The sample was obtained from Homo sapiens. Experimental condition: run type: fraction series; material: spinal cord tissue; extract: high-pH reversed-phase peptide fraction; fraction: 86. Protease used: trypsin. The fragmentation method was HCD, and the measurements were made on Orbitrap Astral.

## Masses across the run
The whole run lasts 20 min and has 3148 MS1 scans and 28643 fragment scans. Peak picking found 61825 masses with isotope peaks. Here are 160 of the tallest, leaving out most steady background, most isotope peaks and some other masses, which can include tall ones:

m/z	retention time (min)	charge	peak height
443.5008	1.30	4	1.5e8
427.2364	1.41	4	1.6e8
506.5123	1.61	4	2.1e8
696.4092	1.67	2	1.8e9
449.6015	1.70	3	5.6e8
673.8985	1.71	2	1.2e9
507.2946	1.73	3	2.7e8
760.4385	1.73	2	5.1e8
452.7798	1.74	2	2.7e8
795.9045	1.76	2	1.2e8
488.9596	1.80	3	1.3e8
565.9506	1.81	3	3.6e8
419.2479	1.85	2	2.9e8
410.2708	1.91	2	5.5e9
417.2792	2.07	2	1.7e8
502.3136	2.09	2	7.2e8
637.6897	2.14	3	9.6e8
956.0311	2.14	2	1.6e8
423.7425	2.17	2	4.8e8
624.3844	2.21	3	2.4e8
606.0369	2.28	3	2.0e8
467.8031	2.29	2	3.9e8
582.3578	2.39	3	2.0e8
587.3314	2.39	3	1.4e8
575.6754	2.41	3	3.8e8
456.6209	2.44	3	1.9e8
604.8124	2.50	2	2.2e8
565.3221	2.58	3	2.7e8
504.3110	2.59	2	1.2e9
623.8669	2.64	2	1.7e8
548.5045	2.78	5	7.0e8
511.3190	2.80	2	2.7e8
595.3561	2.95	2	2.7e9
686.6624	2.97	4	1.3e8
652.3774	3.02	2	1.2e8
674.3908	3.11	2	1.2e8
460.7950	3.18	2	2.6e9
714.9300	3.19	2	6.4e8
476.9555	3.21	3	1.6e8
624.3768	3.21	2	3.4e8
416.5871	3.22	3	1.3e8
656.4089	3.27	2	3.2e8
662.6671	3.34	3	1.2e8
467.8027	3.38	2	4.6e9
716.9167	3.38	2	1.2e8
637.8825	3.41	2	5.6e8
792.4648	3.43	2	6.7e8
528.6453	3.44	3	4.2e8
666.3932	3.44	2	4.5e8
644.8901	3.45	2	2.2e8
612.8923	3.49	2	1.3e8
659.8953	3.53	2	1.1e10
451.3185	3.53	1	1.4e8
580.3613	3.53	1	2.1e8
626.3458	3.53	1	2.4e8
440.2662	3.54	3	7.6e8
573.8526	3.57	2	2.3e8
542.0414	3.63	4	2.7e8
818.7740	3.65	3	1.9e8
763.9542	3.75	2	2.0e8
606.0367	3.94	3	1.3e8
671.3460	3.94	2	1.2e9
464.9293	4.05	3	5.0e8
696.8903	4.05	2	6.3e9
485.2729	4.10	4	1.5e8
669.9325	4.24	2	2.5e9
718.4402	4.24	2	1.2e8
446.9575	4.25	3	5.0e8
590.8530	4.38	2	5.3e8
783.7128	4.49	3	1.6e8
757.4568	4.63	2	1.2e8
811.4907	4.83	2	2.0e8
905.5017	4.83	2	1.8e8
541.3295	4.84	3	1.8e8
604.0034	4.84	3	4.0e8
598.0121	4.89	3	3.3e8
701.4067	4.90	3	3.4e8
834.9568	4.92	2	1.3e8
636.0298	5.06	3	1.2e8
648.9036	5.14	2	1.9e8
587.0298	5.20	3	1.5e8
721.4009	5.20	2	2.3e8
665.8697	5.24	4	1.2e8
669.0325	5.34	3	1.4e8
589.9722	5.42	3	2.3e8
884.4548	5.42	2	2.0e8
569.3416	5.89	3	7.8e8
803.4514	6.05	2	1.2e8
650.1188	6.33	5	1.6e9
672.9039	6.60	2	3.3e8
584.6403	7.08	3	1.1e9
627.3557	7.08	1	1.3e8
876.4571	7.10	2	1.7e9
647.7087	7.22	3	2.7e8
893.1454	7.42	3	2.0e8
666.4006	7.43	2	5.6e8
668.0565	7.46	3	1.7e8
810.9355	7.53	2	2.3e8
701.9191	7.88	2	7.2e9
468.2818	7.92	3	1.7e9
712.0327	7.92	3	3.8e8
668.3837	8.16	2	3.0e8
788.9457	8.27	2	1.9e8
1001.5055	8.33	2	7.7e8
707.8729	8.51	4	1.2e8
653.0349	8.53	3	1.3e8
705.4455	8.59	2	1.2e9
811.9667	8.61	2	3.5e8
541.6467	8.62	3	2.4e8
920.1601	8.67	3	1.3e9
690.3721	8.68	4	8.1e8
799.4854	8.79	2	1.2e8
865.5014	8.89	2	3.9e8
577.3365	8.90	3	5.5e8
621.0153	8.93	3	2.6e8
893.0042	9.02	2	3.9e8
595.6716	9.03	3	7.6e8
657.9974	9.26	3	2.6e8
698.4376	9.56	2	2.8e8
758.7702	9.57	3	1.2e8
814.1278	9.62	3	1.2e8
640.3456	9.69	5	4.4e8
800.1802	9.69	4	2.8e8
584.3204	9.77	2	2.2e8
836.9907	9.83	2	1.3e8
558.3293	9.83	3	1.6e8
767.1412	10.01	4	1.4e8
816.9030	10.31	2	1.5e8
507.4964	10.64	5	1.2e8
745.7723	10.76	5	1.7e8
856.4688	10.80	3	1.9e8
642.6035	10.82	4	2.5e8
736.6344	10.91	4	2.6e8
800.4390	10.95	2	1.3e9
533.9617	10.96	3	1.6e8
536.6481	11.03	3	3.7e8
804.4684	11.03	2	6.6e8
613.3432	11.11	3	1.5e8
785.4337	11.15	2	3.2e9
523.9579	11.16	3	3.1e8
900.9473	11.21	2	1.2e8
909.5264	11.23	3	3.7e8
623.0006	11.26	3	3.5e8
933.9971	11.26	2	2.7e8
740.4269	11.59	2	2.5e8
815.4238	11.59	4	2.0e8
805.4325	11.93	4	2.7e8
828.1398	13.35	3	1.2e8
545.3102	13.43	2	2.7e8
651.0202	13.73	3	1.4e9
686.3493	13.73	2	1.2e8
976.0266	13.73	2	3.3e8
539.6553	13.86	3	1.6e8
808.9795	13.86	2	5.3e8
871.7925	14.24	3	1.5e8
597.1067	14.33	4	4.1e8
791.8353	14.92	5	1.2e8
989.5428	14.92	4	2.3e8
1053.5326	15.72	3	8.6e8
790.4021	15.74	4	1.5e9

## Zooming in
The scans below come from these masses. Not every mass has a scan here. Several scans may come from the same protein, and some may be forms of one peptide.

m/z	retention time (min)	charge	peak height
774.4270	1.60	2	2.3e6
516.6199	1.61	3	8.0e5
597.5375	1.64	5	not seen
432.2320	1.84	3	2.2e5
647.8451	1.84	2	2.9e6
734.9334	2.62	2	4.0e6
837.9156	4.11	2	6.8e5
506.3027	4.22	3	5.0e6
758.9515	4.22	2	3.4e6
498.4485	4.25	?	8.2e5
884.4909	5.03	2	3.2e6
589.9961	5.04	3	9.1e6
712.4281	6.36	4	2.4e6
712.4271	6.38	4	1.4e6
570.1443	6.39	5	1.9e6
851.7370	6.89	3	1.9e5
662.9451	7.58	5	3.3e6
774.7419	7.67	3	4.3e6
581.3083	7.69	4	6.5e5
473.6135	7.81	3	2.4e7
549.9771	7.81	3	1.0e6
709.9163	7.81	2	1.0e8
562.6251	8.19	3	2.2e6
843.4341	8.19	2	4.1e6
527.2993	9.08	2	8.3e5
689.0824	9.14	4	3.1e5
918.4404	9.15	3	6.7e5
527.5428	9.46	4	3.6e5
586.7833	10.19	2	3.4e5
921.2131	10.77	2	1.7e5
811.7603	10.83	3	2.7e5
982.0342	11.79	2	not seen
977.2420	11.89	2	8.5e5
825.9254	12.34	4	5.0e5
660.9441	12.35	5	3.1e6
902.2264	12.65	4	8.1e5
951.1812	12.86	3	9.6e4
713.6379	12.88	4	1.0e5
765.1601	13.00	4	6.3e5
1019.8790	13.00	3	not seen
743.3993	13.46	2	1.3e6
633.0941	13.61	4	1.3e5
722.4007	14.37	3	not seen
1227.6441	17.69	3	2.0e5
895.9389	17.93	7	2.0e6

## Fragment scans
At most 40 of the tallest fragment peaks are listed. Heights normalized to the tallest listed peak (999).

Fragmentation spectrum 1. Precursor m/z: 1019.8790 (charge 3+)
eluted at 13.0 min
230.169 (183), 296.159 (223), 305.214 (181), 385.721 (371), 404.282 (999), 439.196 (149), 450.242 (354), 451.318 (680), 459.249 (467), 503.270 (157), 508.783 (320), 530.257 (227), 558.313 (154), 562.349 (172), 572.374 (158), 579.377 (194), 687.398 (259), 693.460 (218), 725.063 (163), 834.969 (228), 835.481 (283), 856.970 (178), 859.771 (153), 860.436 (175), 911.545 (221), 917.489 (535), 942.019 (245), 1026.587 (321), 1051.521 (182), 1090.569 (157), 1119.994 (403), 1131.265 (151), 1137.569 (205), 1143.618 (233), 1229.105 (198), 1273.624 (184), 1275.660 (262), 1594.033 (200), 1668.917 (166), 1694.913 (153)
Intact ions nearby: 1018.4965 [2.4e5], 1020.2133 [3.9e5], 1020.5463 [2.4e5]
Suggested sequence: [TMTpro]-VPADTEVVC[Carbamidomethyl]APPTAYIDFARQK[TMTpro] picked at isotope +1
Est. probability: 0.85
Explained peaks:
404.282 → b1
451.318 → y1
917.489 → b6
1275.660 → b9
687.398 → b4
530.257 → internal-PPTAY
296.159 → internal-PPT
579.377 → y2
305.214 → tag ion
562.349 → y2-NH3
572.374 → b3
503.270 → internal-FARQ

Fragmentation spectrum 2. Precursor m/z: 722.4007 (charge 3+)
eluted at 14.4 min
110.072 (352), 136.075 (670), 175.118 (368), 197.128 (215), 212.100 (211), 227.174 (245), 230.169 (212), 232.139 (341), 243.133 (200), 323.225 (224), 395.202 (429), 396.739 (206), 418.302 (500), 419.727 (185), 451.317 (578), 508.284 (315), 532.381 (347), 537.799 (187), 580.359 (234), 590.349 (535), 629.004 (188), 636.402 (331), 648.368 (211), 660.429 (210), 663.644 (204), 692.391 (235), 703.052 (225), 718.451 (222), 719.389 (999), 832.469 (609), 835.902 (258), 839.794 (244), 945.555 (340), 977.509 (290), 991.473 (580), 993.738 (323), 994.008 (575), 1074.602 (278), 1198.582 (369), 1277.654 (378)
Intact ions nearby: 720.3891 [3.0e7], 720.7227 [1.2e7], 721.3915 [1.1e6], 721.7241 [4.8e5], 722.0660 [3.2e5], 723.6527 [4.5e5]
Suggested sequence: [TMTpro]-IGDELLEINNQILYGR picked at isotope +1
Est. probability: 0.99
Explained peaks:
719.389 → b4
136.075 → Y immonium
832.469 → b5
590.349 → b3
418.302 → b1
395.202 → y3
175.118 → y1
232.139 → y2
945.555 → b6
508.284 → y4
977.509 → y8
1074.602 → b7
227.174 → internal-LL
243.133 → internal-EL

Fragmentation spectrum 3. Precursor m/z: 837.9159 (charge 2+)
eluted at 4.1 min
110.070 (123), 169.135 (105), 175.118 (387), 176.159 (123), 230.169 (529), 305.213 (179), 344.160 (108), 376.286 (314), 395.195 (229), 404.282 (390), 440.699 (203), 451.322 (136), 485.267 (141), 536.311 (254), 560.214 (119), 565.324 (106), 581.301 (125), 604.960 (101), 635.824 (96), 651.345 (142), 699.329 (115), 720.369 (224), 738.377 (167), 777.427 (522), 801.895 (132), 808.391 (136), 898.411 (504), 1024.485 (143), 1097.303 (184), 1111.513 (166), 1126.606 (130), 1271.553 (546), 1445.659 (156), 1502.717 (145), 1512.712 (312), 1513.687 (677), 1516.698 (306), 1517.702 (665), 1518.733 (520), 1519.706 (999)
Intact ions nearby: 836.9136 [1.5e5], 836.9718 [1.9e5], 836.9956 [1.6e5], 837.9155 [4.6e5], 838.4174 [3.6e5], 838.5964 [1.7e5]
Suggested sequence: [TMTpro]-VC[Carbamidomethyl]SSC[Carbamidomethyl]PVGTFTR
Est. probability: 0.99
Explained peaks:
1271.553 → y11
777.427 → y7
898.411 → b5
404.282 → b1
175.118 → y1
376.286 → a1
536.311 → a2
720.369 → b4-H2O
305.213 → tag ion
738.377 → b4
1111.513 → y10
1024.485 → y9
651.345 → b3
581.301 → y5

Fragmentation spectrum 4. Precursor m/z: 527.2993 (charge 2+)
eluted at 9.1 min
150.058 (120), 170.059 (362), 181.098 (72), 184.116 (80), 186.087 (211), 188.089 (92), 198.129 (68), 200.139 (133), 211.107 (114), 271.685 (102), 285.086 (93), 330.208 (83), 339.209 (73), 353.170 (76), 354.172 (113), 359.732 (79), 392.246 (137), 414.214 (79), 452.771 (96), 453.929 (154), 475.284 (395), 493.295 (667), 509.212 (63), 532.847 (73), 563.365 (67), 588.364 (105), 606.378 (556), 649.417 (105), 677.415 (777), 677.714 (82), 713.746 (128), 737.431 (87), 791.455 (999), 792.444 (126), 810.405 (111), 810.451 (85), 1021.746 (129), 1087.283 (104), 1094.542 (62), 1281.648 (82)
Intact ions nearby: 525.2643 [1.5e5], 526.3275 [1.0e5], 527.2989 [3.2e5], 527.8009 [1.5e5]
Suggested sequence: [TMTpro]-STIANLM
Est. probability: 0.99
Explained peaks:
791.455 → b5
677.415 → b4
493.295 → b2
606.378 → b3
475.284 → b2-H2O
186.087 → internal-AN
392.246 → b1
150.058 → y1
649.417 → a4
588.364 → b3-H2O

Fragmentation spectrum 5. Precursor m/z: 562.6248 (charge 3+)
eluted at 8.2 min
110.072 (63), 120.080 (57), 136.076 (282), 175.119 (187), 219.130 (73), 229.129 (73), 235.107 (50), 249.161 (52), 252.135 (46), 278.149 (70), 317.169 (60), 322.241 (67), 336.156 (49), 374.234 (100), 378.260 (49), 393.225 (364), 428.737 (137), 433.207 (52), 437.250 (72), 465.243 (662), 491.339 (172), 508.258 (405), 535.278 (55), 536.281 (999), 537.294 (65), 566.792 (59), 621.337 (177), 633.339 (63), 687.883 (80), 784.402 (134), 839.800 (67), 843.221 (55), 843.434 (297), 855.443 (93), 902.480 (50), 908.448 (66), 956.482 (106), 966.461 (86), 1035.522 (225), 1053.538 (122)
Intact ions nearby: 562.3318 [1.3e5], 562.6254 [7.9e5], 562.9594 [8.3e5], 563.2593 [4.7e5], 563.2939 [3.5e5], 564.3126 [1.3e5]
Suggested sequence: [TMTpro]-C[Carbamidomethyl]APPTAYIDFAR
Est. probability: 0.99
Explained peaks:
536.281 → b2
465.243 → b1
508.258 → y4
393.225 → y3
843.434 → precursor 2+
136.076 → Y immonium
1035.522 → y9-H2O
175.119 → y1
621.337 → y5
784.402 → y6
1053.538 → y9
956.482 → y8
855.443 → y7
229.129 → y2-NH3
437.250 → a1
633.339 → b3
566.792 → y10-H2O 2+
120.080 → F immonium
433.207 → internal-PTAY
235.107 → internal-AY
902.480 → b6
336.156 → internal-TAY

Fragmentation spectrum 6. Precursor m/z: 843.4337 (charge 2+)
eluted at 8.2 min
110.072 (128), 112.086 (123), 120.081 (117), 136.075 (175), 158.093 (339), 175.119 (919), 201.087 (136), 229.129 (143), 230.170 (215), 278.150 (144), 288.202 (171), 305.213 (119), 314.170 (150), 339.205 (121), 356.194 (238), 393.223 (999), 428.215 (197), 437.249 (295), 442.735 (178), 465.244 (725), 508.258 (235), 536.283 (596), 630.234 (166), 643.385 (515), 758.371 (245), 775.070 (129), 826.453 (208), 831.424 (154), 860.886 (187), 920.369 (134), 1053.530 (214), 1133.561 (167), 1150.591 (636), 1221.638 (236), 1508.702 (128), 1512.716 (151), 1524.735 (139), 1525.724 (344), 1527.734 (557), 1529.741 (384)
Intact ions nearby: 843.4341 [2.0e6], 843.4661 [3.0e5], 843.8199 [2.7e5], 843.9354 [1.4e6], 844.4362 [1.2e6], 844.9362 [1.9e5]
Same neutral mass as scan 5, at another charge and at about the same time. The peaks in common include that scan's b1, b2, y1, y3, y4 and y9.
Suggested sequence: [TMTpro]-C[Carbamidomethyl]APPTAYIDFAR
Est. probability: 0.99
Explained peaks:
393.223 → y3
175.119 → y1
465.244 → b1
1150.591 → y10
536.283 → b2
158.093 → y1-NH3
437.249 → a1
1221.638 → y11
508.258 → y4
1053.530 → y9
428.215 → y7 2+
136.075 → Y immonium
1133.561 → y10-NH3
831.424 → b5
229.129 → y2-NH3
112.086 → R-NH3 immonium
305.213 → tag ion
120.081 → F immonium

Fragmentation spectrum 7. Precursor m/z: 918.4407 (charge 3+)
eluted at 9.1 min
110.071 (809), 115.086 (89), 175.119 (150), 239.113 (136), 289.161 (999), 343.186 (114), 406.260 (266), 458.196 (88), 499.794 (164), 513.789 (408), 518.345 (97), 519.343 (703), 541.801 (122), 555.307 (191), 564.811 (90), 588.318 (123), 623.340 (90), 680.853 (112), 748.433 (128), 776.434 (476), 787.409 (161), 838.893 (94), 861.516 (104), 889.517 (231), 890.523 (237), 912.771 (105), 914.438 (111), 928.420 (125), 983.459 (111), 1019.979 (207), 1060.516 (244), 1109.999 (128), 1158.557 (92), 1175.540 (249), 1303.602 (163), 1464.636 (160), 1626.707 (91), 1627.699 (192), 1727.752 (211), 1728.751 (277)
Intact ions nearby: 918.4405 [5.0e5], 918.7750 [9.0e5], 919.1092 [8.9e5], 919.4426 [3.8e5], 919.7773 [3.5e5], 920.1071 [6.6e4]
Suggested sequence: [TMTpro]-TLPC[Carbamidomethyl]LHTYC[Carbamidomethyl]QDC[Carbamidomethyl]LAQLADGGR
Est. probability: 0.99
Explained peaks:
289.161 → y3
110.071 → H immonium
519.343 → b2
776.434 → b4
513.789 → b6 2+
1728.751 → y15 isotope
406.260 → b1
1175.540 → y11
1060.516 → y10
890.523 → b5 isotope
889.517 → b5
1727.752 → y15
555.307 → b7-H2O 2+
1303.602 → y12
787.409 → y8
175.119 → y1
239.113 → internal-HT
748.433 → a4
588.318 → y6
912.771 → precursor-NH3 3+
861.516 → a5
838.893 → b11-NH3 2+
1626.707 → y14
458.196 → y5-NH3

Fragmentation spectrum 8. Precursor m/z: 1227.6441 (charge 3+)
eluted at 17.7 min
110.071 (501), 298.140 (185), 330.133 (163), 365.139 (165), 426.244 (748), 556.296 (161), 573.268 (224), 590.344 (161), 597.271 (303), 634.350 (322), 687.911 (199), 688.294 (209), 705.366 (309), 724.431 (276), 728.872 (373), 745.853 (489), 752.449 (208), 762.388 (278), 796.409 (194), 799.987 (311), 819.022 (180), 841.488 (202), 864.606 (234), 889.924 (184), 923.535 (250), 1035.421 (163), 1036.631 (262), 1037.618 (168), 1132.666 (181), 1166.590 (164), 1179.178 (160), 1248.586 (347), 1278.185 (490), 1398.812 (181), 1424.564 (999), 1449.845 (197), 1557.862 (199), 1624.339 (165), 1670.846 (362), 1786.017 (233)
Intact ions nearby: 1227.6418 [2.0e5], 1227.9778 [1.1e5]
Suggested sequence: [TMTpro]-EEAAGGEQDALDLYQHSLGELLLLLAAEPPGR picked at isotope +1
Est. probability: 0.60
Explained peaks:
426.244 → y4
110.071 → H immonium
705.366 → b4
762.388 → b5
1036.631 → y10
923.535 → y9
1786.017 → y17
687.911 → y13-NH3 2+
298.140 → internal-AEP
1132.666 → y11-NH3

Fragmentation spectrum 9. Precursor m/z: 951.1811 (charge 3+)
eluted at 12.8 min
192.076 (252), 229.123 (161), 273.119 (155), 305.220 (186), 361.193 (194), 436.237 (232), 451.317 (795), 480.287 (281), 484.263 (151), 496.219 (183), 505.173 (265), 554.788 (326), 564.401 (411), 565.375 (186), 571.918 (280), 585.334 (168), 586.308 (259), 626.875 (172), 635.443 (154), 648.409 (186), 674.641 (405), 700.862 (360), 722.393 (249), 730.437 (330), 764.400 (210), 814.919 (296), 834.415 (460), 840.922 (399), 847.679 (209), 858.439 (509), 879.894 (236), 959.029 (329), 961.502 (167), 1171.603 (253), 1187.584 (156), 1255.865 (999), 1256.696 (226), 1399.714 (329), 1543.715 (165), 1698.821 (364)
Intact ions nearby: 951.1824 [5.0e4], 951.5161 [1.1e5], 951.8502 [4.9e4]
Suggested sequence: [TMTpro]-RVDDFSFIDQTSVLDSSALK[TMTpro]
Est. probability: 0.90
Explained peaks:
451.317 → y1
858.439 → b12 2+
564.401 → y2
1698.821 → b12-NH3
1399.714 → b9
814.919 → b11 2+
586.308 → b7 2+
1171.603 → b7
764.400 → b10 2+
1187.584 → y19-NH3 2+
635.443 → y3

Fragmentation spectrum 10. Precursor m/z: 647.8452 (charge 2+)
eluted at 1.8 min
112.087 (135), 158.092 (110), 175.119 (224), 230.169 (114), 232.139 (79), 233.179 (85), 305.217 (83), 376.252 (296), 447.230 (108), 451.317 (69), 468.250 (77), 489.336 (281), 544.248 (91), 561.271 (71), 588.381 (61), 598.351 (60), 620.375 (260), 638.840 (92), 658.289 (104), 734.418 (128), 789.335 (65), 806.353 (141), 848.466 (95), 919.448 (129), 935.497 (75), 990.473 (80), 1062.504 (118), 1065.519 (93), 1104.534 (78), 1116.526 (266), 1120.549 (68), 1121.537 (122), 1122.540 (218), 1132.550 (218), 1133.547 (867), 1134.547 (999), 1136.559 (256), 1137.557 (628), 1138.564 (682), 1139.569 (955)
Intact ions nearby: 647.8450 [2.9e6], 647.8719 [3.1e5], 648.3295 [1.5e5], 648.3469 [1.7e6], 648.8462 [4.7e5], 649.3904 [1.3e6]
Suggested sequence: [TMTpro]-ALMNNSQGR
Est. probability: 0.99
Explained peaks:
376.252 → b1
489.336 → b2
620.375 → b3
175.119 → y1
806.353 → y7
112.087 → R-NH3 immonium
919.448 → y8
734.418 → b4
158.092 → y1-NH3
447.230 → y4
658.289 → y6-NH3
848.466 → b5
638.840 → precursor-H2O 2+
544.248 → y5-NH3
305.217 → tag ion
232.139 → y2
935.497 → b6
561.271 → y5
789.335 → y7-NH3

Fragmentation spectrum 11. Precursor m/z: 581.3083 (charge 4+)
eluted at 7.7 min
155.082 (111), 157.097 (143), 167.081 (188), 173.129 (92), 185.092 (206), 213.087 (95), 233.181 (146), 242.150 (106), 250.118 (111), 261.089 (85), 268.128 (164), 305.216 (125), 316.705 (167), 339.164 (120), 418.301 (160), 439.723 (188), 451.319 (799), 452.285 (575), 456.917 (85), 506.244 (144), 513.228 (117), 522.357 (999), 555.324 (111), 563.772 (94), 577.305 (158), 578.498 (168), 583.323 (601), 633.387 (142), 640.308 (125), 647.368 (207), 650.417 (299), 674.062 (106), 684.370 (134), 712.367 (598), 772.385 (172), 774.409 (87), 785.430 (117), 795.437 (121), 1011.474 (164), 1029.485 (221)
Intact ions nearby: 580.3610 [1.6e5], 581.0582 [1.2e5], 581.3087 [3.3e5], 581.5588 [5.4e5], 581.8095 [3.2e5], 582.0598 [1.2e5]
Suggested sequence: [TMTpro]-FMETTDPSTASSLQAK[TMTpro]
Est. probability: 0.99
Explained peaks:
522.357 → y2
451.319 → y1
583.323 → b2
712.367 → b3
452.285 → b1
650.417 → y3
1029.485 → b6
647.368 → y10 2+
185.092 → internal-PS
167.081 → internal-PS-H2O
1011.474 → b6-H2O
157.097 → internal-PS-CO
633.387 → y3-NH3
684.370 → a3
305.216 → tag ion
555.324 → y8 2+
242.150 → internal-LQ
213.087 → internal-DP
261.089 → internal-ME

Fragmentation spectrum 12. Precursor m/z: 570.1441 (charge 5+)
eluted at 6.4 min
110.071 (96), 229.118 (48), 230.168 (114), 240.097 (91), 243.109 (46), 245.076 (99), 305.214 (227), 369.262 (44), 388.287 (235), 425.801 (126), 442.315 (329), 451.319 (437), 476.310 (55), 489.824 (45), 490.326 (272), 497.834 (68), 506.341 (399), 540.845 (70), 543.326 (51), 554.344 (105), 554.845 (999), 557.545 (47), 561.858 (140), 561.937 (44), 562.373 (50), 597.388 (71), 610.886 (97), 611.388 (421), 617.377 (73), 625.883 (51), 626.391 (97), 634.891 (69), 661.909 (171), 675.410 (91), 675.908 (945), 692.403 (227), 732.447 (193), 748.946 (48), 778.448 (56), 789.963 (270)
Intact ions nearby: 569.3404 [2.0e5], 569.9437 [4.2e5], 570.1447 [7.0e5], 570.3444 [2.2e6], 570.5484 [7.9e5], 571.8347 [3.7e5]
Suggested sequence: [TMTpro]-K[TMTpro]LEELELDEQQK[TMTpro]K[TMTpro]
Est. probability: 0.99
Explained peaks:
554.845 → b4 2+
675.908 → b6 2+
451.319 → y1
611.388 → b5 2+
506.341 → y3 2+
442.315 → y2 2+
490.326 → b3 2+
789.963 → b8 2+
692.403 → y6 2+
305.214 → tag ion
732.447 → b7 2+
561.858 → y4-NH3 2+
425.801 → b2 2+
245.076 → internal-DE
626.391 → y5-NH3 2+
634.891 → y5 2+
497.834 → y3-NH3 2+
625.883 → y5-H2O 2+
229.118 → internal-LD
748.946 → y7 2+
369.262 → b1 2+

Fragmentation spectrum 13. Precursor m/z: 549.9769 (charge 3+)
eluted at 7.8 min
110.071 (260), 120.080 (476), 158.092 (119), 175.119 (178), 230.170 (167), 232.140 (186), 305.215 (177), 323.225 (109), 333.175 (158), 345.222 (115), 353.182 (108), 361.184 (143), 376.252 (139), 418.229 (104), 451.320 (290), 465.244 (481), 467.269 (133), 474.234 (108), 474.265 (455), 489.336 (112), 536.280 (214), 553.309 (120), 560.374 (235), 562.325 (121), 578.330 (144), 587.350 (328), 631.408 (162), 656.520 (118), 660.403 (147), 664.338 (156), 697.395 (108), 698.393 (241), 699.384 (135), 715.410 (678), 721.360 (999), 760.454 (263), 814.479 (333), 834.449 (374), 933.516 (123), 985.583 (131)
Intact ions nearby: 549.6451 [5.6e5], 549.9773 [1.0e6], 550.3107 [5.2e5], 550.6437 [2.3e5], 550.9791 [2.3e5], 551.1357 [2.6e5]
Suggested sequence: [TMTpro]-C[Carbamidomethyl]AQGLVQLEIGR
Est. probability: 0.99
Explained peaks:
721.360 → b4
715.410 → y6
465.244 → b1
474.265 → y4
834.449 → b5
814.479 → y7
587.350 → y5
536.280 → b2
232.140 → y2
175.119 → y1
305.215 → tag ion
664.338 → b3
933.516 → b6
158.092 → y1-NH3
345.222 → y3
697.395 → y6-H2O

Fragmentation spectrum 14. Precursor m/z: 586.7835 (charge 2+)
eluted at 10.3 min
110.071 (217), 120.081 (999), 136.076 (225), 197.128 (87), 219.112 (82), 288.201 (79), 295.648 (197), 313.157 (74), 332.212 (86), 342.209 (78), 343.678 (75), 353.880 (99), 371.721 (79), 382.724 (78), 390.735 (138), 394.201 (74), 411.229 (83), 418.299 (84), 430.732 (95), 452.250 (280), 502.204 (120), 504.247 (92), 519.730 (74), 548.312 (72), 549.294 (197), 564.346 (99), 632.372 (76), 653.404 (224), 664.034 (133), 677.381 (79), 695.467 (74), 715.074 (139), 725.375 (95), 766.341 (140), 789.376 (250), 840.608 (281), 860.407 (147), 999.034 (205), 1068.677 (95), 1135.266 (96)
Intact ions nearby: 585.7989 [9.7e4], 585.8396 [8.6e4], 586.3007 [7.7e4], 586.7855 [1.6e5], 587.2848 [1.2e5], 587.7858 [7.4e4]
Suggested sequence: [TMTpro]-M[Oxidation]SSYAFF
Est. probability: 0.95
Explained peaks:
120.081 → F immonium
452.250 → b1
789.376 → b4
136.076 → Y immonium
860.407 → b5
725.375 → b4-CH4SO
313.157 → y2

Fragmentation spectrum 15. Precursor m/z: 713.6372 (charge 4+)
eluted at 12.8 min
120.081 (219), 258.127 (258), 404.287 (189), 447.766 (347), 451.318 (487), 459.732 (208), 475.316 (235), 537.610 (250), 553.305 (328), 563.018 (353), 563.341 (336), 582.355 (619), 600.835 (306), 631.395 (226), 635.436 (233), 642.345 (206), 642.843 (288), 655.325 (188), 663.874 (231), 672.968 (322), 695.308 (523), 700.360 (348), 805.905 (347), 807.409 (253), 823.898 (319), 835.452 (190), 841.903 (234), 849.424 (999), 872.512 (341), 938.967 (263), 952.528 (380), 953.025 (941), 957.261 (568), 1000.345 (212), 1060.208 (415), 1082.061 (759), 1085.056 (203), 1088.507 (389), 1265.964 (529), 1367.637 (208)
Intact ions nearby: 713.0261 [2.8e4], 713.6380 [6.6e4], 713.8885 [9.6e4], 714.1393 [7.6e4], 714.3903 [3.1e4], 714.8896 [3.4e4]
Suggested sequence: [TMTpro]-RVDDFSFIDQTSVLDSSALK[TMTpro]
Est. probability: 0.60
Explained peaks:
849.424 → b12-H2O 2+
451.318 → y1
700.360 → b9 2+
805.905 → b11-H2O 2+
642.843 → b8 2+
635.436 → y3
120.081 → F immonium

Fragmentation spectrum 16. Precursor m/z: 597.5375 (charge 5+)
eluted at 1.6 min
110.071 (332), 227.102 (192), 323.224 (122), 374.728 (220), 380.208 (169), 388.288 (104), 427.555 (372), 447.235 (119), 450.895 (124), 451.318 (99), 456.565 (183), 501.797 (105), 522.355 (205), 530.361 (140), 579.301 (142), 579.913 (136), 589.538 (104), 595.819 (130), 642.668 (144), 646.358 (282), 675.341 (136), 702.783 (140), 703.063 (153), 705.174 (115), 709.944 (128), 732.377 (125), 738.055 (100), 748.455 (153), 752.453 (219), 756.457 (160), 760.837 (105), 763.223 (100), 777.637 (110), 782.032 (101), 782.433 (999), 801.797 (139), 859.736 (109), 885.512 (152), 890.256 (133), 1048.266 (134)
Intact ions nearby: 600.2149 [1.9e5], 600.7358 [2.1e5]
Suggested sequence: [TMTpro]-HHQQPPHNSLPK[TMTpro]PEPEAK[TMTpro]
Est. probability: 0.90
Explained peaks:
427.555 → b8 3+
110.071 → H immonium
374.728 → y4 2+
752.453 → y8 2+
522.355 → y2
456.565 → b9 3+
756.457 → internal-PK[TMTpro]PE
748.455 → y4
703.063 → b13 3+
675.341 → b9-H2O 2+
732.377 → b10-NH3 2+
451.318 → y1

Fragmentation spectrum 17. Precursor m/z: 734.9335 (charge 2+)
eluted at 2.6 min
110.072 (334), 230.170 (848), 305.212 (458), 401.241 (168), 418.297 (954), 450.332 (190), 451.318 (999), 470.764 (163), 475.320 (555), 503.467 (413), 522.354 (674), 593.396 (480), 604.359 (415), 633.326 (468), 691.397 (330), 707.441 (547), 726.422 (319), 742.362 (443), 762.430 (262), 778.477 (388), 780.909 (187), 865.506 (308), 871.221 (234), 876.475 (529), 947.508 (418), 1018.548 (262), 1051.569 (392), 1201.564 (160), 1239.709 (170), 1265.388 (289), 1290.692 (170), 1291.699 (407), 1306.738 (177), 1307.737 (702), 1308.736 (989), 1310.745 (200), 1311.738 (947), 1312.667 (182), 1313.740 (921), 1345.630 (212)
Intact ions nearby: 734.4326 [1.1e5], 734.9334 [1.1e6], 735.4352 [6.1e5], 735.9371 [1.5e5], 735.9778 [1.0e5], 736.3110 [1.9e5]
Suggested sequence: [TMTpro]-LGESANAAK[TMTpro]
Est. probability: 0.99
Explained peaks:
451.318 → y1
418.297 → b1
522.354 → y2
475.320 → b2
707.441 → y4
876.475 → b6
593.396 → y3
305.212 → tag ion
947.508 → b7
604.359 → b3
1051.569 → y8
778.477 → y5
691.397 → b4
726.422 → precursor-NH3 2+
865.506 → y6
762.430 → b5
1018.548 → b8

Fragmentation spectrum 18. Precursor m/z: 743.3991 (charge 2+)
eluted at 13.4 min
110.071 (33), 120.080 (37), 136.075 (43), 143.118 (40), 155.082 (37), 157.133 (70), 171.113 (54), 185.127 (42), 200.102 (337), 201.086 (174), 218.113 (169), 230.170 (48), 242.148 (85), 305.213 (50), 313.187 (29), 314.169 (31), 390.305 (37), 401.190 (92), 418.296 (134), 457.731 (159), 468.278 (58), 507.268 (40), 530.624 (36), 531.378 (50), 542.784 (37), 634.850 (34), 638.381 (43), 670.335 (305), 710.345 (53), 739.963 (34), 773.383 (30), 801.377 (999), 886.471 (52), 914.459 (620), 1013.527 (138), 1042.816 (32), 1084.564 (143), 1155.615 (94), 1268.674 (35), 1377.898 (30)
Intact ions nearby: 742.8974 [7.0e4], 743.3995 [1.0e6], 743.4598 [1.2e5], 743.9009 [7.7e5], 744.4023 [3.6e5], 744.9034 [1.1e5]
Suggested sequence: [TMTpro]-YSDMIVAAIQA
Est. probability: 0.99
Explained peaks:
801.377 → b4
914.459 → b5
200.102 → y2-H2O
670.335 → b3
201.086 → y2-NH3
218.113 → y2
1084.564 → b7
1013.527 → b6
242.148 → internal-IQ
157.133 → internal-AI-CO
468.278 → b1
171.113 → internal-VA
305.213 → tag ion
136.075 → Y immonium
185.127 → internal-AI
143.118 → internal-VA-CO
1268.674 → b9
314.169 → y3-NH3
773.383 → a4
313.187 → y3-H2O

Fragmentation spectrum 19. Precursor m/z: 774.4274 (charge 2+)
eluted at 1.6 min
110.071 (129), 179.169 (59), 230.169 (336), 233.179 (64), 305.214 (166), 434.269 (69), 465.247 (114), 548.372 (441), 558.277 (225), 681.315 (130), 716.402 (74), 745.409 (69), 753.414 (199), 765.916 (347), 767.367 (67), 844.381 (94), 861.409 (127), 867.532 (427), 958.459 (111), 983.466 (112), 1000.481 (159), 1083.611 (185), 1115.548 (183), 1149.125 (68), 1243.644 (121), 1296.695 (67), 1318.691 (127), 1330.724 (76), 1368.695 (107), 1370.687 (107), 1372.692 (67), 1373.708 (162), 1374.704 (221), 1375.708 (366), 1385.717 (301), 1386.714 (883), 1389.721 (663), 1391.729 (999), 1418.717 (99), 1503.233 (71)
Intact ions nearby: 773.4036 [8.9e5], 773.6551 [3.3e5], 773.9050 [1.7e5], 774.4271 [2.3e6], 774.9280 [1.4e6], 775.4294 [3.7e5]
Suggested sequence: [TMTpro]-C[Carbamidomethyl]SEYRPK[TMTpro]
Est. probability: 0.85
Explained peaks:
548.372 → y2
867.532 → y4
765.916 → precursor-NH3 2+
1083.611 → y6
305.214 → tag ion
1000.481 → b5
681.315 → b3
465.247 → b1
983.466 → b5-NH3
844.381 → b4
434.269 → y4 2+

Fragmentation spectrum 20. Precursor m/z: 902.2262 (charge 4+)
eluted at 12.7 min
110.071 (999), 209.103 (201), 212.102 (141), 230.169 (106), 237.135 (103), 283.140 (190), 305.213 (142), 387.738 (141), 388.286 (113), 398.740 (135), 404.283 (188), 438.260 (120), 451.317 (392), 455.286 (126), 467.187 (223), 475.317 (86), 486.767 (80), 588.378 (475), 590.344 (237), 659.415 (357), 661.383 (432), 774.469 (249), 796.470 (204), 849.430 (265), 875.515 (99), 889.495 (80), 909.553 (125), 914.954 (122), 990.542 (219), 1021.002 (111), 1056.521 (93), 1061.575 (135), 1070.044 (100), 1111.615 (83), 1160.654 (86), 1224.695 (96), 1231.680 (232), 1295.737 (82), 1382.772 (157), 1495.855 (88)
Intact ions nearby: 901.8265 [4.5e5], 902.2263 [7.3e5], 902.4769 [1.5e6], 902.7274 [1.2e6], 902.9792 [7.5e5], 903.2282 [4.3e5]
Suggested sequence: [TMTpro]-VADALTN[Deamidated]AVAHVDDMPNALSALSDLHAHK[TMTpro]
Est. probability: 0.99
Explained peaks:
110.071 → H immonium
588.378 → y2
661.383 → b4
451.317 → y1
659.415 → y3
849.430 → b14 2+
774.469 → b5
590.344 → b3
1231.680 → b10
467.187 → internal-HVDD
990.542 → b7
796.470 → y4
209.103 → internal-AH
283.140 → internal-PNA
404.283 → b1
1382.772 → y10
305.213 → tag ion
212.102 → internal-PN
1061.575 → b8
398.740 → y4 2+
455.286 → y5 2+
909.553 → y5
914.954 → b15 2+
237.135 → internal-HV
1070.044 → y17 2+
875.515 → b6
1224.695 → y8
1495.855 → y11
475.317 → b2
1160.654 → b9
1111.615 → y7
1295.737 → y9
889.495 → y14 2+

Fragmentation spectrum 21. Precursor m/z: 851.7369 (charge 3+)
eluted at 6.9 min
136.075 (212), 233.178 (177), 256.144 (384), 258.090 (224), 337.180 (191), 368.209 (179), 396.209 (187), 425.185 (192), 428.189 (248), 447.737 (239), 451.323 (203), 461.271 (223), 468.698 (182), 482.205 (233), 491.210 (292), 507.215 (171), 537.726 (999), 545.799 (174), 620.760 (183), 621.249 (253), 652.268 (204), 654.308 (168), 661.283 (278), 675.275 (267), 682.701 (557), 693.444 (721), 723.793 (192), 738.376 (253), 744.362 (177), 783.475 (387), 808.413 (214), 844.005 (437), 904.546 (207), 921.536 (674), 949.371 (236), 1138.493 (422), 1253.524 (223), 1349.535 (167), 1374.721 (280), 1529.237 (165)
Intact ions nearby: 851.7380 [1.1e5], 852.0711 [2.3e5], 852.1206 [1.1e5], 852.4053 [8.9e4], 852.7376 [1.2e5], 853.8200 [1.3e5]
Suggested sequence: [TMTpro]-C[Carbamidomethyl]HDC[Carbamidomethyl]SQPC[Carbamidomethyl]PWPMIEK[TMTpro]
Est. probability: 0.90
Explained peaks:
537.726 → b6-H2O 2+
693.444 → y3
921.536 → y5
675.275 → b8 2+
461.271 → y5 2+
451.323 → y1
723.793 → b9 2+
545.799 → y6-NH3 2+
1349.535 → b8

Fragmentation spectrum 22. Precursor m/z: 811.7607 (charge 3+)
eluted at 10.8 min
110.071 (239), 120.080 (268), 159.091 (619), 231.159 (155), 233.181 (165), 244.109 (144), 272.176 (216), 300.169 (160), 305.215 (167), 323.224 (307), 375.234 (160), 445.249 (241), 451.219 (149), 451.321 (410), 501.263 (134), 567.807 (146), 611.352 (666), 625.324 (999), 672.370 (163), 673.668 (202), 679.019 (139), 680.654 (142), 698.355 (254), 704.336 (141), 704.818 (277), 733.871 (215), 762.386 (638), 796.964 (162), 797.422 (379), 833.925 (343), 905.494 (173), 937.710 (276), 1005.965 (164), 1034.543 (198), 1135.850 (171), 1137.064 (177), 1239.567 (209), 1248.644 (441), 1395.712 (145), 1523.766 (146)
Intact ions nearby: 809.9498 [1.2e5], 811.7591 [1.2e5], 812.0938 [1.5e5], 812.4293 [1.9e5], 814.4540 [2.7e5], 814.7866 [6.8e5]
Suggested sequence: [TMTpro]-RSEVEEVDFAGWLC[Carbamidomethyl]K[TMTpro]
Est. probability: 0.98
Explained peaks:
611.352 → y2
762.386 → b11 2+
159.091 → W immonium
1248.644 → b8
451.321 → y1
120.080 → F immonium
698.355 → b9 2+
272.176 → internal-WL-CO
733.871 → b10 2+
1034.543 → b6
905.494 → b5
305.215 → tag ion
300.169 → internal-WL
231.159 → b1 2+
1523.766 → b11
1395.712 → b9
244.109 → internal-GW

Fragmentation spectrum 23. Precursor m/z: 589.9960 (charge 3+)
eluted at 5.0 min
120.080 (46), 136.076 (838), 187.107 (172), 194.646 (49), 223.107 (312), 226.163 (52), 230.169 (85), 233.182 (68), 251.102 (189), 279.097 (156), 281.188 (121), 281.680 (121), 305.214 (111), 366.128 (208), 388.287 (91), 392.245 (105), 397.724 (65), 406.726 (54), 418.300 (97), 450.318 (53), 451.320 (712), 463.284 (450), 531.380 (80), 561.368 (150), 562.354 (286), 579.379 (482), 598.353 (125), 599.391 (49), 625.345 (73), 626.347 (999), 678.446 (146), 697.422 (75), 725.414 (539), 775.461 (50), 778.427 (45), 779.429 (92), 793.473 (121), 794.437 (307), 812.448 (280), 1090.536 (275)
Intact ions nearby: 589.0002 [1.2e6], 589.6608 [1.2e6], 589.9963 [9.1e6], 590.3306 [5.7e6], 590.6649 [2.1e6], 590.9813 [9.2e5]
Suggested sequence: [TMTpro]-SAYVSYDVQK[TMTpro]
Est. probability: 0.99
Explained peaks:
626.347 → b3
136.076 → Y immonium
451.320 → y1
725.414 → b4
579.379 → y2
463.284 → b2
223.107 → internal-SY-CO
794.437 → b5-H2O
562.354 → y2-NH3
812.448 → b5
1090.536 → b7
366.128 → internal-SYD
251.102 → internal-SY
187.107 → internal-VS
279.097 → internal-YD
561.368 → y2-H2O
678.446 → y3
598.353 → a3
793.473 → y4
281.680 → y2-NH3 2+
305.214 → tag ion
392.245 → b1
697.422 → a4
226.163 → y1 2+
775.461 → y4-H2O

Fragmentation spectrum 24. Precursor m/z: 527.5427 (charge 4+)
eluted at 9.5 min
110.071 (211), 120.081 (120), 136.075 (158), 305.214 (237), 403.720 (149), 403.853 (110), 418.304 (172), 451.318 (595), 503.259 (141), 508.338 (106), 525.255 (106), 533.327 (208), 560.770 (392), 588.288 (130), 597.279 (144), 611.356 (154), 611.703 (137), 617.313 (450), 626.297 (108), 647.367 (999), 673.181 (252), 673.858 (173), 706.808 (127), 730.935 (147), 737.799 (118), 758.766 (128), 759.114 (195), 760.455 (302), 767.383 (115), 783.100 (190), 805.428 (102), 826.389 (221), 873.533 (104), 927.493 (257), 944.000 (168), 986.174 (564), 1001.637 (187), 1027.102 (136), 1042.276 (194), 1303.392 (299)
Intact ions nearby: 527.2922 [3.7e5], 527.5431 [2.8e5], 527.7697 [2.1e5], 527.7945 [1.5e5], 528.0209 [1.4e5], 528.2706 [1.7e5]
Suggested sequence: [TMTpro]-LDNILLDAEGHC[Carbamidomethyl]K[TMTpro] picked at isotope +1
Est. probability: 0.99
Explained peaks:
647.367 → b3
451.318 → y1
617.313 → y8 2+
560.770 → y7 2+
760.455 → b4
305.214 → tag ion
110.071 → H immonium
533.327 → b2
673.858 → y9 2+
418.304 → b1
611.356 → y2
503.259 → y6 2+
873.533 → b5
805.428 → y4

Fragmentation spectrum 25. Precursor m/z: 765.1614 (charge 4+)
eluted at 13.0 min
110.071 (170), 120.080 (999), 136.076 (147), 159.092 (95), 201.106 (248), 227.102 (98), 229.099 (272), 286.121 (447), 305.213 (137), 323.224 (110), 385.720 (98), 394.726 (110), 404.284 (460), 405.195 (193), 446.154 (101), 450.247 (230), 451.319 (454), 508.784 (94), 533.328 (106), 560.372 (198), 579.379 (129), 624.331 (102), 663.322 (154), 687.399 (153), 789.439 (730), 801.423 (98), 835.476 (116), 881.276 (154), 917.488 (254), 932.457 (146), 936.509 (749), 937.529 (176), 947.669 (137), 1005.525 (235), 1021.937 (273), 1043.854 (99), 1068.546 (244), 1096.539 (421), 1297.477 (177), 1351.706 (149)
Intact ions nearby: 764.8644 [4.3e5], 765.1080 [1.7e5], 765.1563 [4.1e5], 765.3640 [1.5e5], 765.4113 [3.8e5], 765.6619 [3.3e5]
Suggested sequence: [TMTpro]-VPADTEVVC[Carbamidomethyl]APPTAYIDFARQK[TMTpro] picked at isotope +1
Est. probability: 0.30
Close rivals: [TMTpro]-VPADTEVVC[Carbamidomethyl]APPTAYIDFAR[Deamidated]QK[TMTpro] (0.05)
A deamidated peptide is hard to tell from a heavier isotope of the unmodified one.
Explained peaks for the leading candidate:
120.080 → F immonium
404.284 → b1
451.319 → y1
917.488 → b6
687.399 → b4
136.076 → Y immonium
305.213 → tag ion
579.379 → y2

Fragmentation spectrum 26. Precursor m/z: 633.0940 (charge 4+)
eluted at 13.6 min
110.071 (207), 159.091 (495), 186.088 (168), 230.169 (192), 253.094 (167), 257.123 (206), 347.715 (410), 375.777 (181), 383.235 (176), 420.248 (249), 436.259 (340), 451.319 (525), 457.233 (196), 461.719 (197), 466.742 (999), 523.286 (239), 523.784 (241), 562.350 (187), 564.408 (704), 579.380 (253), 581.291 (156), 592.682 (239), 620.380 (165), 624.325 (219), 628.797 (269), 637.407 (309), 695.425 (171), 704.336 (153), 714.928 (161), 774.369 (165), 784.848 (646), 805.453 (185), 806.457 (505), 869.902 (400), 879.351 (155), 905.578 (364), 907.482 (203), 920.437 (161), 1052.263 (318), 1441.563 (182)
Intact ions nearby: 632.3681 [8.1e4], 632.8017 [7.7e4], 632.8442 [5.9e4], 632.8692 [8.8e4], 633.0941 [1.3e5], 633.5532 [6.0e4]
Suggested sequence: [TMTpro]-DMTDISHGYEDLGLLLK[TMTpro] picked at isotope +1
Est. probability: 0.90
Explained peaks:
564.408 → y2
784.848 → b11 2+
451.319 → y1
869.902 → b13 2+
420.248 → b1
523.286 → a2
624.325 → a3
110.071 → H immonium
581.291 → b8 2+

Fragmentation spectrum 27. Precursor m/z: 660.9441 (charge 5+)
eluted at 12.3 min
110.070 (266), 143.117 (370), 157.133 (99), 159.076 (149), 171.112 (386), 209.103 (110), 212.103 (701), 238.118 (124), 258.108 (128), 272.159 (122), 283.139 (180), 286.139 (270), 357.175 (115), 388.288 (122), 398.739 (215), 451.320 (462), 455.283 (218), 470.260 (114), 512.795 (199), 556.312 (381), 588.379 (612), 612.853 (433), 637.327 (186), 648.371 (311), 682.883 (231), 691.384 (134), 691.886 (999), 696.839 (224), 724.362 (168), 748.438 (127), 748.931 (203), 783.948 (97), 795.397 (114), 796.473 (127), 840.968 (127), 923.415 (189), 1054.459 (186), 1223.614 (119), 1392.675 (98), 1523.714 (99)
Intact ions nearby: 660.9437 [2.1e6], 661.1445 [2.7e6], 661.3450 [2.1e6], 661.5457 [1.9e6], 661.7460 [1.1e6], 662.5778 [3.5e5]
Compared with scan 20, the neutral mass is about 305.19 Da lighter. Shared peaks include that scan's y1, y2, y4, y4 2+ and y5 2+. Moved by the same mass, divided by the ion's charge: scan 20's b14 2+ to 696.839.
Suggested sequence: VADALTNAVAHVDDMPNALSALSDLHAHK[TMTpro]
Est. probability: 0.99
Explained peaks:
691.886 → y10 2+
212.103 → internal-PN
588.379 → y2
451.320 → y1
612.853 → y8 2+
171.112 → b2
556.312 → y7 2+
143.117 → a2
648.371 → y9 2+
286.139 → b3
110.070 → H immonium
682.883 → y10-H2O 2+
696.839 → b14 2+
455.283 → y5 2+
398.739 → y4 2+
512.795 → y6 2+
283.139 → internal-PNA
159.076 → internal-SA
258.108 → internal-ADA
840.968 → y13 2+
748.438 → y11 2+
796.473 → y4
272.159 → internal-ALS
1223.614 → y20 2+
357.175 → b4
470.260 → b5
209.103 → internal-AH
1523.714 → b15
1392.675 → b14
783.948 → y12 2+

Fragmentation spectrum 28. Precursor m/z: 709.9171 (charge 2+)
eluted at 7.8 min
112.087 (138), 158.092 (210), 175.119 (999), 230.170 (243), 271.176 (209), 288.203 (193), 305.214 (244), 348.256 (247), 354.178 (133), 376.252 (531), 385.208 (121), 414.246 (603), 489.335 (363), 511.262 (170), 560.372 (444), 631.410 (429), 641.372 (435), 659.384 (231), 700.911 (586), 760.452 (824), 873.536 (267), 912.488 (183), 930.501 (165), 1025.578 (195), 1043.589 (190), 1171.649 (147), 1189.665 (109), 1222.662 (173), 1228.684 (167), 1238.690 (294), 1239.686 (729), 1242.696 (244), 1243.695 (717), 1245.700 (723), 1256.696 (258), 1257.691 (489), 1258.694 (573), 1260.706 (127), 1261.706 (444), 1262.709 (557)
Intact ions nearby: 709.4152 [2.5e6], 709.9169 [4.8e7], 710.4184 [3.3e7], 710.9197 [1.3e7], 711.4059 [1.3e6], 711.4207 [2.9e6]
Suggested sequence: [TMTpro]-ALDRLEELR
Est. probability: 0.99
Explained peaks:
175.119 → y1
700.911 → precursor-H2O 2+
376.252 → b1
489.335 → b2
873.536 → b5
348.256 → a1
305.214 → tag ion
158.092 → y1-NH3
271.176 → y2-NH3
1025.578 → y8-H2O
288.203 → y2
1043.589 → y8
912.488 → y7-H2O
930.501 → y7
112.087 → R-NH3 immonium

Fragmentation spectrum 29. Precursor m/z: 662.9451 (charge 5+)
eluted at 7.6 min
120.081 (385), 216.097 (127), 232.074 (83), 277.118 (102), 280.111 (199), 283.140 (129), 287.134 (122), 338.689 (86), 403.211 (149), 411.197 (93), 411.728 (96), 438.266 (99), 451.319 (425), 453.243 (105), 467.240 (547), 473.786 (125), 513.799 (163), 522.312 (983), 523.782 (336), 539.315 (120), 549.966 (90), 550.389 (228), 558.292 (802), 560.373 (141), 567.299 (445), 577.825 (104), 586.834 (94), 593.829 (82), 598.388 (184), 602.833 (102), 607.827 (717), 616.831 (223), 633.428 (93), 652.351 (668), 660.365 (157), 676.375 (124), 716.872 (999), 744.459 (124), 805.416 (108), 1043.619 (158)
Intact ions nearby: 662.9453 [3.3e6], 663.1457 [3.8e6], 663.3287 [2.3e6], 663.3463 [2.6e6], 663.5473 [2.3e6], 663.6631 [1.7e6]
Suggested sequence: [TMTpro]-QRPSC[Carbamidomethyl]LSEK[TMTpro]YDSDGVWDPEK[TMTpro] picked at isotope +2
Est. probability: 0.30
Explained peaks:
558.292 → b7-H2O 2+
467.240 → b5 2+
567.299 → b7 2+
451.319 → y1
523.782 → b6 2+

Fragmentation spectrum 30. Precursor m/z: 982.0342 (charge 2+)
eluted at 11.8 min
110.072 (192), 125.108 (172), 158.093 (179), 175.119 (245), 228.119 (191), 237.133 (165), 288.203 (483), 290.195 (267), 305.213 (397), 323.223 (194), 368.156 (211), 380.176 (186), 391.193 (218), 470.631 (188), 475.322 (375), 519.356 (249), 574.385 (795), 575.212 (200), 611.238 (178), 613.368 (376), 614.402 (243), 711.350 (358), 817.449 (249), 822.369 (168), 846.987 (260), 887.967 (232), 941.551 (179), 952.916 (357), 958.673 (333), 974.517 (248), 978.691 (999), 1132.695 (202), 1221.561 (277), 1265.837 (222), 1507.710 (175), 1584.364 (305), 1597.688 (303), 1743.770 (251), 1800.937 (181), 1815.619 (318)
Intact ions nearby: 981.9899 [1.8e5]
Suggested sequence: [TMTpro]-GLVPC[Carbamidomethyl]NYLEPVELR
Est. probability: 0.90
Explained peaks:
574.385 → b3
288.203 → y2
305.213 → tag ion
613.368 → y5
475.322 → b2
175.119 → y1
158.093 → y1-NH3

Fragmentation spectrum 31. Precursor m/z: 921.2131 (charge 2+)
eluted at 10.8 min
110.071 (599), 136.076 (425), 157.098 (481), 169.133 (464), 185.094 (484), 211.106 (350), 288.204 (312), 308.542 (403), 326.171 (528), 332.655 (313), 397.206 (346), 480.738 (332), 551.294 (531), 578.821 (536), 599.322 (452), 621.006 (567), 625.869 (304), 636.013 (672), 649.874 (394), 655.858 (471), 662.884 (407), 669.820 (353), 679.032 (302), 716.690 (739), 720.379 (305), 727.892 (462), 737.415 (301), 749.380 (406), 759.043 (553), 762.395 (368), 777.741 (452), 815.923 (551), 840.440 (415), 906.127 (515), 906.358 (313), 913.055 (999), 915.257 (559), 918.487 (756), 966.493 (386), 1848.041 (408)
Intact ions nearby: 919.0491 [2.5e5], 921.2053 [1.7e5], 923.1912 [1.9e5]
Suggested sequence: unknown

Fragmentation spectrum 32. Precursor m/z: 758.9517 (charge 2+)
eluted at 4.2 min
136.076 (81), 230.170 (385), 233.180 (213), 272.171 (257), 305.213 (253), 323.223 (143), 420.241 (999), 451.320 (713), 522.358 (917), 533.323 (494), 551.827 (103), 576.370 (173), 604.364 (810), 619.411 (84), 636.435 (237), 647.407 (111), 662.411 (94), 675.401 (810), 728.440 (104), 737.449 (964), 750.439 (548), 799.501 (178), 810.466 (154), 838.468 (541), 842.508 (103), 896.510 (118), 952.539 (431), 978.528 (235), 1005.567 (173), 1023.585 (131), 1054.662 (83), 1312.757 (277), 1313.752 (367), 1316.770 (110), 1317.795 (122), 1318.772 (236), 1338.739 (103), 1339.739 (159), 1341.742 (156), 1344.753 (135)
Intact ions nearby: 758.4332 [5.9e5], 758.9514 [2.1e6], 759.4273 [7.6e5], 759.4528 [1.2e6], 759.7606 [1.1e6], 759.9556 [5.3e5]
Suggested sequence: [TMTpro]-DIAAYR[Deamidated]AK[TMTpro]
Est. probability: 0.90
Explained peaks:
420.241 → b1
522.358 → y2
604.364 → b3
675.401 → b4
451.320 → y1
750.439 → precursor-NH3 2+
838.468 → b5
533.323 → b2
305.213 → tag ion
978.528 → b6-NH3
576.370 → a3
810.466 → a5
896.510 → y5-NH3
647.407 → a4
842.508 → y4
662.411 → y3-NH3
136.076 → Y immonium

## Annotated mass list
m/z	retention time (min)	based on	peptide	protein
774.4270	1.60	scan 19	[TMTpro]-C[Carbamidomethyl]SEYRPK[TMTpro]	HMGB1 (or a close relative)
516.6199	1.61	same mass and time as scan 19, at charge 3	[TMTpro]-C[Carbamidomethyl]SEYRPK[TMTpro]	HMGB1 (or a close relative)
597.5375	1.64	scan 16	[TMTpro]-HHQQPPHNSLPK[TMTpro]PEPEAK[TMTpro]	PLEKHA6
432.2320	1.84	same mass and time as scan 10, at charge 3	[TMTpro]-ALMNNSQGR	DAAM2 (or a close relative)
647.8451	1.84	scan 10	[TMTpro]-ALMNNSQGR	DAAM2 (or a close relative)
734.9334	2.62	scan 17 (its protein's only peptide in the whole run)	[TMTpro]-LGESANAAK[TMTpro]	SFXN1 (rests on one peptide)
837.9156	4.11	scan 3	[TMTpro]-VC[Carbamidomethyl]SSC[Carbamidomethyl]PVGTFTR	TNFRSF21
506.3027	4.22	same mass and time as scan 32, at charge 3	[TMTpro]-DIAAYR[Deamidated]AK[TMTpro]	HMGB1 (or a close relative)
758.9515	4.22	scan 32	[TMTpro]-DIAAYR[Deamidated]AK[TMTpro]	HMGB1 (or a close relative)
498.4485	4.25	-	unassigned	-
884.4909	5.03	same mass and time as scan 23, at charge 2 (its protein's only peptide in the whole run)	[TMTpro]-SAYVSYDVQK[TMTpro]	TMEM106B (rests on one peptide)
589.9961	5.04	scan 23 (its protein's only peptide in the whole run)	[TMTpro]-SAYVSYDVQK[TMTpro]	TMEM106B (rests on one peptide)
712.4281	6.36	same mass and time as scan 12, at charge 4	[TMTpro]-K[TMTpro]LEELELDEQQK[TMTpro]K[TMTpro]	MAP2K2
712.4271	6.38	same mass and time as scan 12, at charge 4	[TMTpro]-K[TMTpro]LEELELDEQQK[TMTpro]K[TMTpro]	MAP2K2
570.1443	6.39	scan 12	[TMTpro]-K[TMTpro]LEELELDEQQK[TMTpro]K[TMTpro]	MAP2K2
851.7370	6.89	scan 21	[TMTpro]-C[Carbamidomethyl]HDC[Carbamidomethyl]SQPC[Carbamidomethyl]PWPMIEK[TMTpro]	TNFRSF21
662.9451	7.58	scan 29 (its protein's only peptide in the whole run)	[TMTpro]-QRPSC[Carbamidomethyl]LSEK[TMTpro]YDSDGVWDPEK[TMTpro] picked at isotope +2 (only a guess)	EIF4ENIF1, if the peptide is right (rests on one peptide)
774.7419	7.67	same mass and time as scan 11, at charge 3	[TMTpro]-FMETTDPSTASSLQAK[TMTpro]	DST
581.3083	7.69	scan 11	[TMTpro]-FMETTDPSTASSLQAK[TMTpro]	DST
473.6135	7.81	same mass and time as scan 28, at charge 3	[TMTpro]-ALDRLEELR	DST
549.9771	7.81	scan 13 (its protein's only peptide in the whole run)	[TMTpro]-C[Carbamidomethyl]AQGLVQLEIGR	PATJ (rests on one peptide)
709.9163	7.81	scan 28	[TMTpro]-ALDRLEELR	DST
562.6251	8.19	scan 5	[TMTpro]-C[Carbamidomethyl]APPTAYIDFAR	TPI1
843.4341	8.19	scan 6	[TMTpro]-C[Carbamidomethyl]APPTAYIDFAR	TPI1
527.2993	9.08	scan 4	[TMTpro]-STIANLM	DST
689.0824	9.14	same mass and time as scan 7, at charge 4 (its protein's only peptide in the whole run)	[TMTpro]-TLPC[Carbamidomethyl]LHTYC[Carbamidomethyl]QDC[Carbamidomethyl]LAQLADGGR	TRIM56 (rests on one peptide)
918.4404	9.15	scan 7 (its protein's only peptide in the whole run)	[TMTpro]-TLPC[Carbamidomethyl]LHTYC[Carbamidomethyl]QDC[Carbamidomethyl]LAQLADGGR	TRIM56 (rests on one peptide)
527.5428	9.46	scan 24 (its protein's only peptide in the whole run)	[TMTpro]-LDNILLDAEGHC[Carbamidomethyl]K[TMTpro] picked at isotope +1	PRKCE (rests on one peptide)
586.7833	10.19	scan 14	[TMTpro]-M[Oxidation]SSYAFF	HMGB1 (or a close relative)
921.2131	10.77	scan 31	unassigned	-
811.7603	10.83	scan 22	[TMTpro]-RSEVEEVDFAGWLC[Carbamidomethyl]K[TMTpro]	MAP2K2
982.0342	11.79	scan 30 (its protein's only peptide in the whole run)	[TMTpro]-GLVPC[Carbamidomethyl]NYLEPVELR	NCF2 (rests on one peptide)
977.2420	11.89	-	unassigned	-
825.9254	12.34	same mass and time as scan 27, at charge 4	VADALTNAVAHVDDMPNALSALSDLHAHK[TMTpro]	HBA1 (or a close relative)
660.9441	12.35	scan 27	VADALTNAVAHVDDMPNALSALSDLHAHK[TMTpro]	HBA1 (or a close relative)
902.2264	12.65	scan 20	[TMTpro]-VADALTN[Deamidated]AVAHVDDMPNALSALSDLHAHK[TMTpro]	HBA1 (or a close relative)
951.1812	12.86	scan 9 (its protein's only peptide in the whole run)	[TMTpro]-RVDDFSFIDQTSVLDSSALK[TMTpro]	KIAA1671 (rests on one peptide)
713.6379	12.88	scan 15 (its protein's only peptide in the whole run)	[TMTpro]-RVDDFSFIDQTSVLDSSALK[TMTpro] (uncertain)	KIAA1671, if the peptide is right (rests on one peptide)
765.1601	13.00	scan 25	[TMTpro]-VPADTEVVC[Carbamidomethyl]APPTAYIDFARQK[TMTpro] picked at isotope +1 (only a guess)	TPI1, if the peptide is right
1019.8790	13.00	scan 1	[TMTpro]-VPADTEVVC[Carbamidomethyl]APPTAYIDFARQK[TMTpro] picked at isotope +1	TPI1
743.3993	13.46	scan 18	[TMTpro]-YSDMIVAAIQA	H1-0
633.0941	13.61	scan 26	[TMTpro]-DMTDISHGYEDLGLLLK[TMTpro] picked at isotope +1	DST
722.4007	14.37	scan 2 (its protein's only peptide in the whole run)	[TMTpro]-IGDELLEINNQILYGR picked at isotope +1	PATJ (rests on one peptide)
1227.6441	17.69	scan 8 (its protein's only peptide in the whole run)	[TMTpro]-EEAAGGEQDALDLYQHSLGELLLLLAAEPPGR picked at isotope +1 (uncertain)	ULK3, if the peptide is right (rests on one peptide)
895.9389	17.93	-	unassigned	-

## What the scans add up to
- Scans 1, 5 and 6: 2 peptides of Triosephosphate isomerase (TPI1, P60174). These scans cover residues 34-55 of its 249 residues. Scan 25 may belong here too.
- Scans 2 and 13: 2 peptides of InaD-like protein (PATJ, Q8NI35). These scans cover residues 1283-1298 and 1602-1613 of its 1801 residues.
- Scans 3 and 21: 2 peptides of Tumor necrosis factor receptor superfamily member 21 (TNFRSF21, O75509). These scans cover residues 87-98 and 106-120 of its 655 residues.
- Scans 4, 11, 26 and 28: 4 peptides of Dystonin (DST, Q03001). These scans cover residues 862-868, 4224-4239, 4486-4502 and 7169-7177 of its 7570 residues.
- Scans 12 and 22: 2 peptides of Dual specificity mitogen-activated protein kinase kinase 2 (MAP2K2, P36507). These scans cover residues 40-52 and 371-385 of its 400 residues.
- Scans 14, 19 and 32: 3 peptides of High mobility group protein B1 (HMGB1, P09429). These scans cover residues 13-19, 106-112 and 158-165 of its 215 residues. Each could also come from a close relative.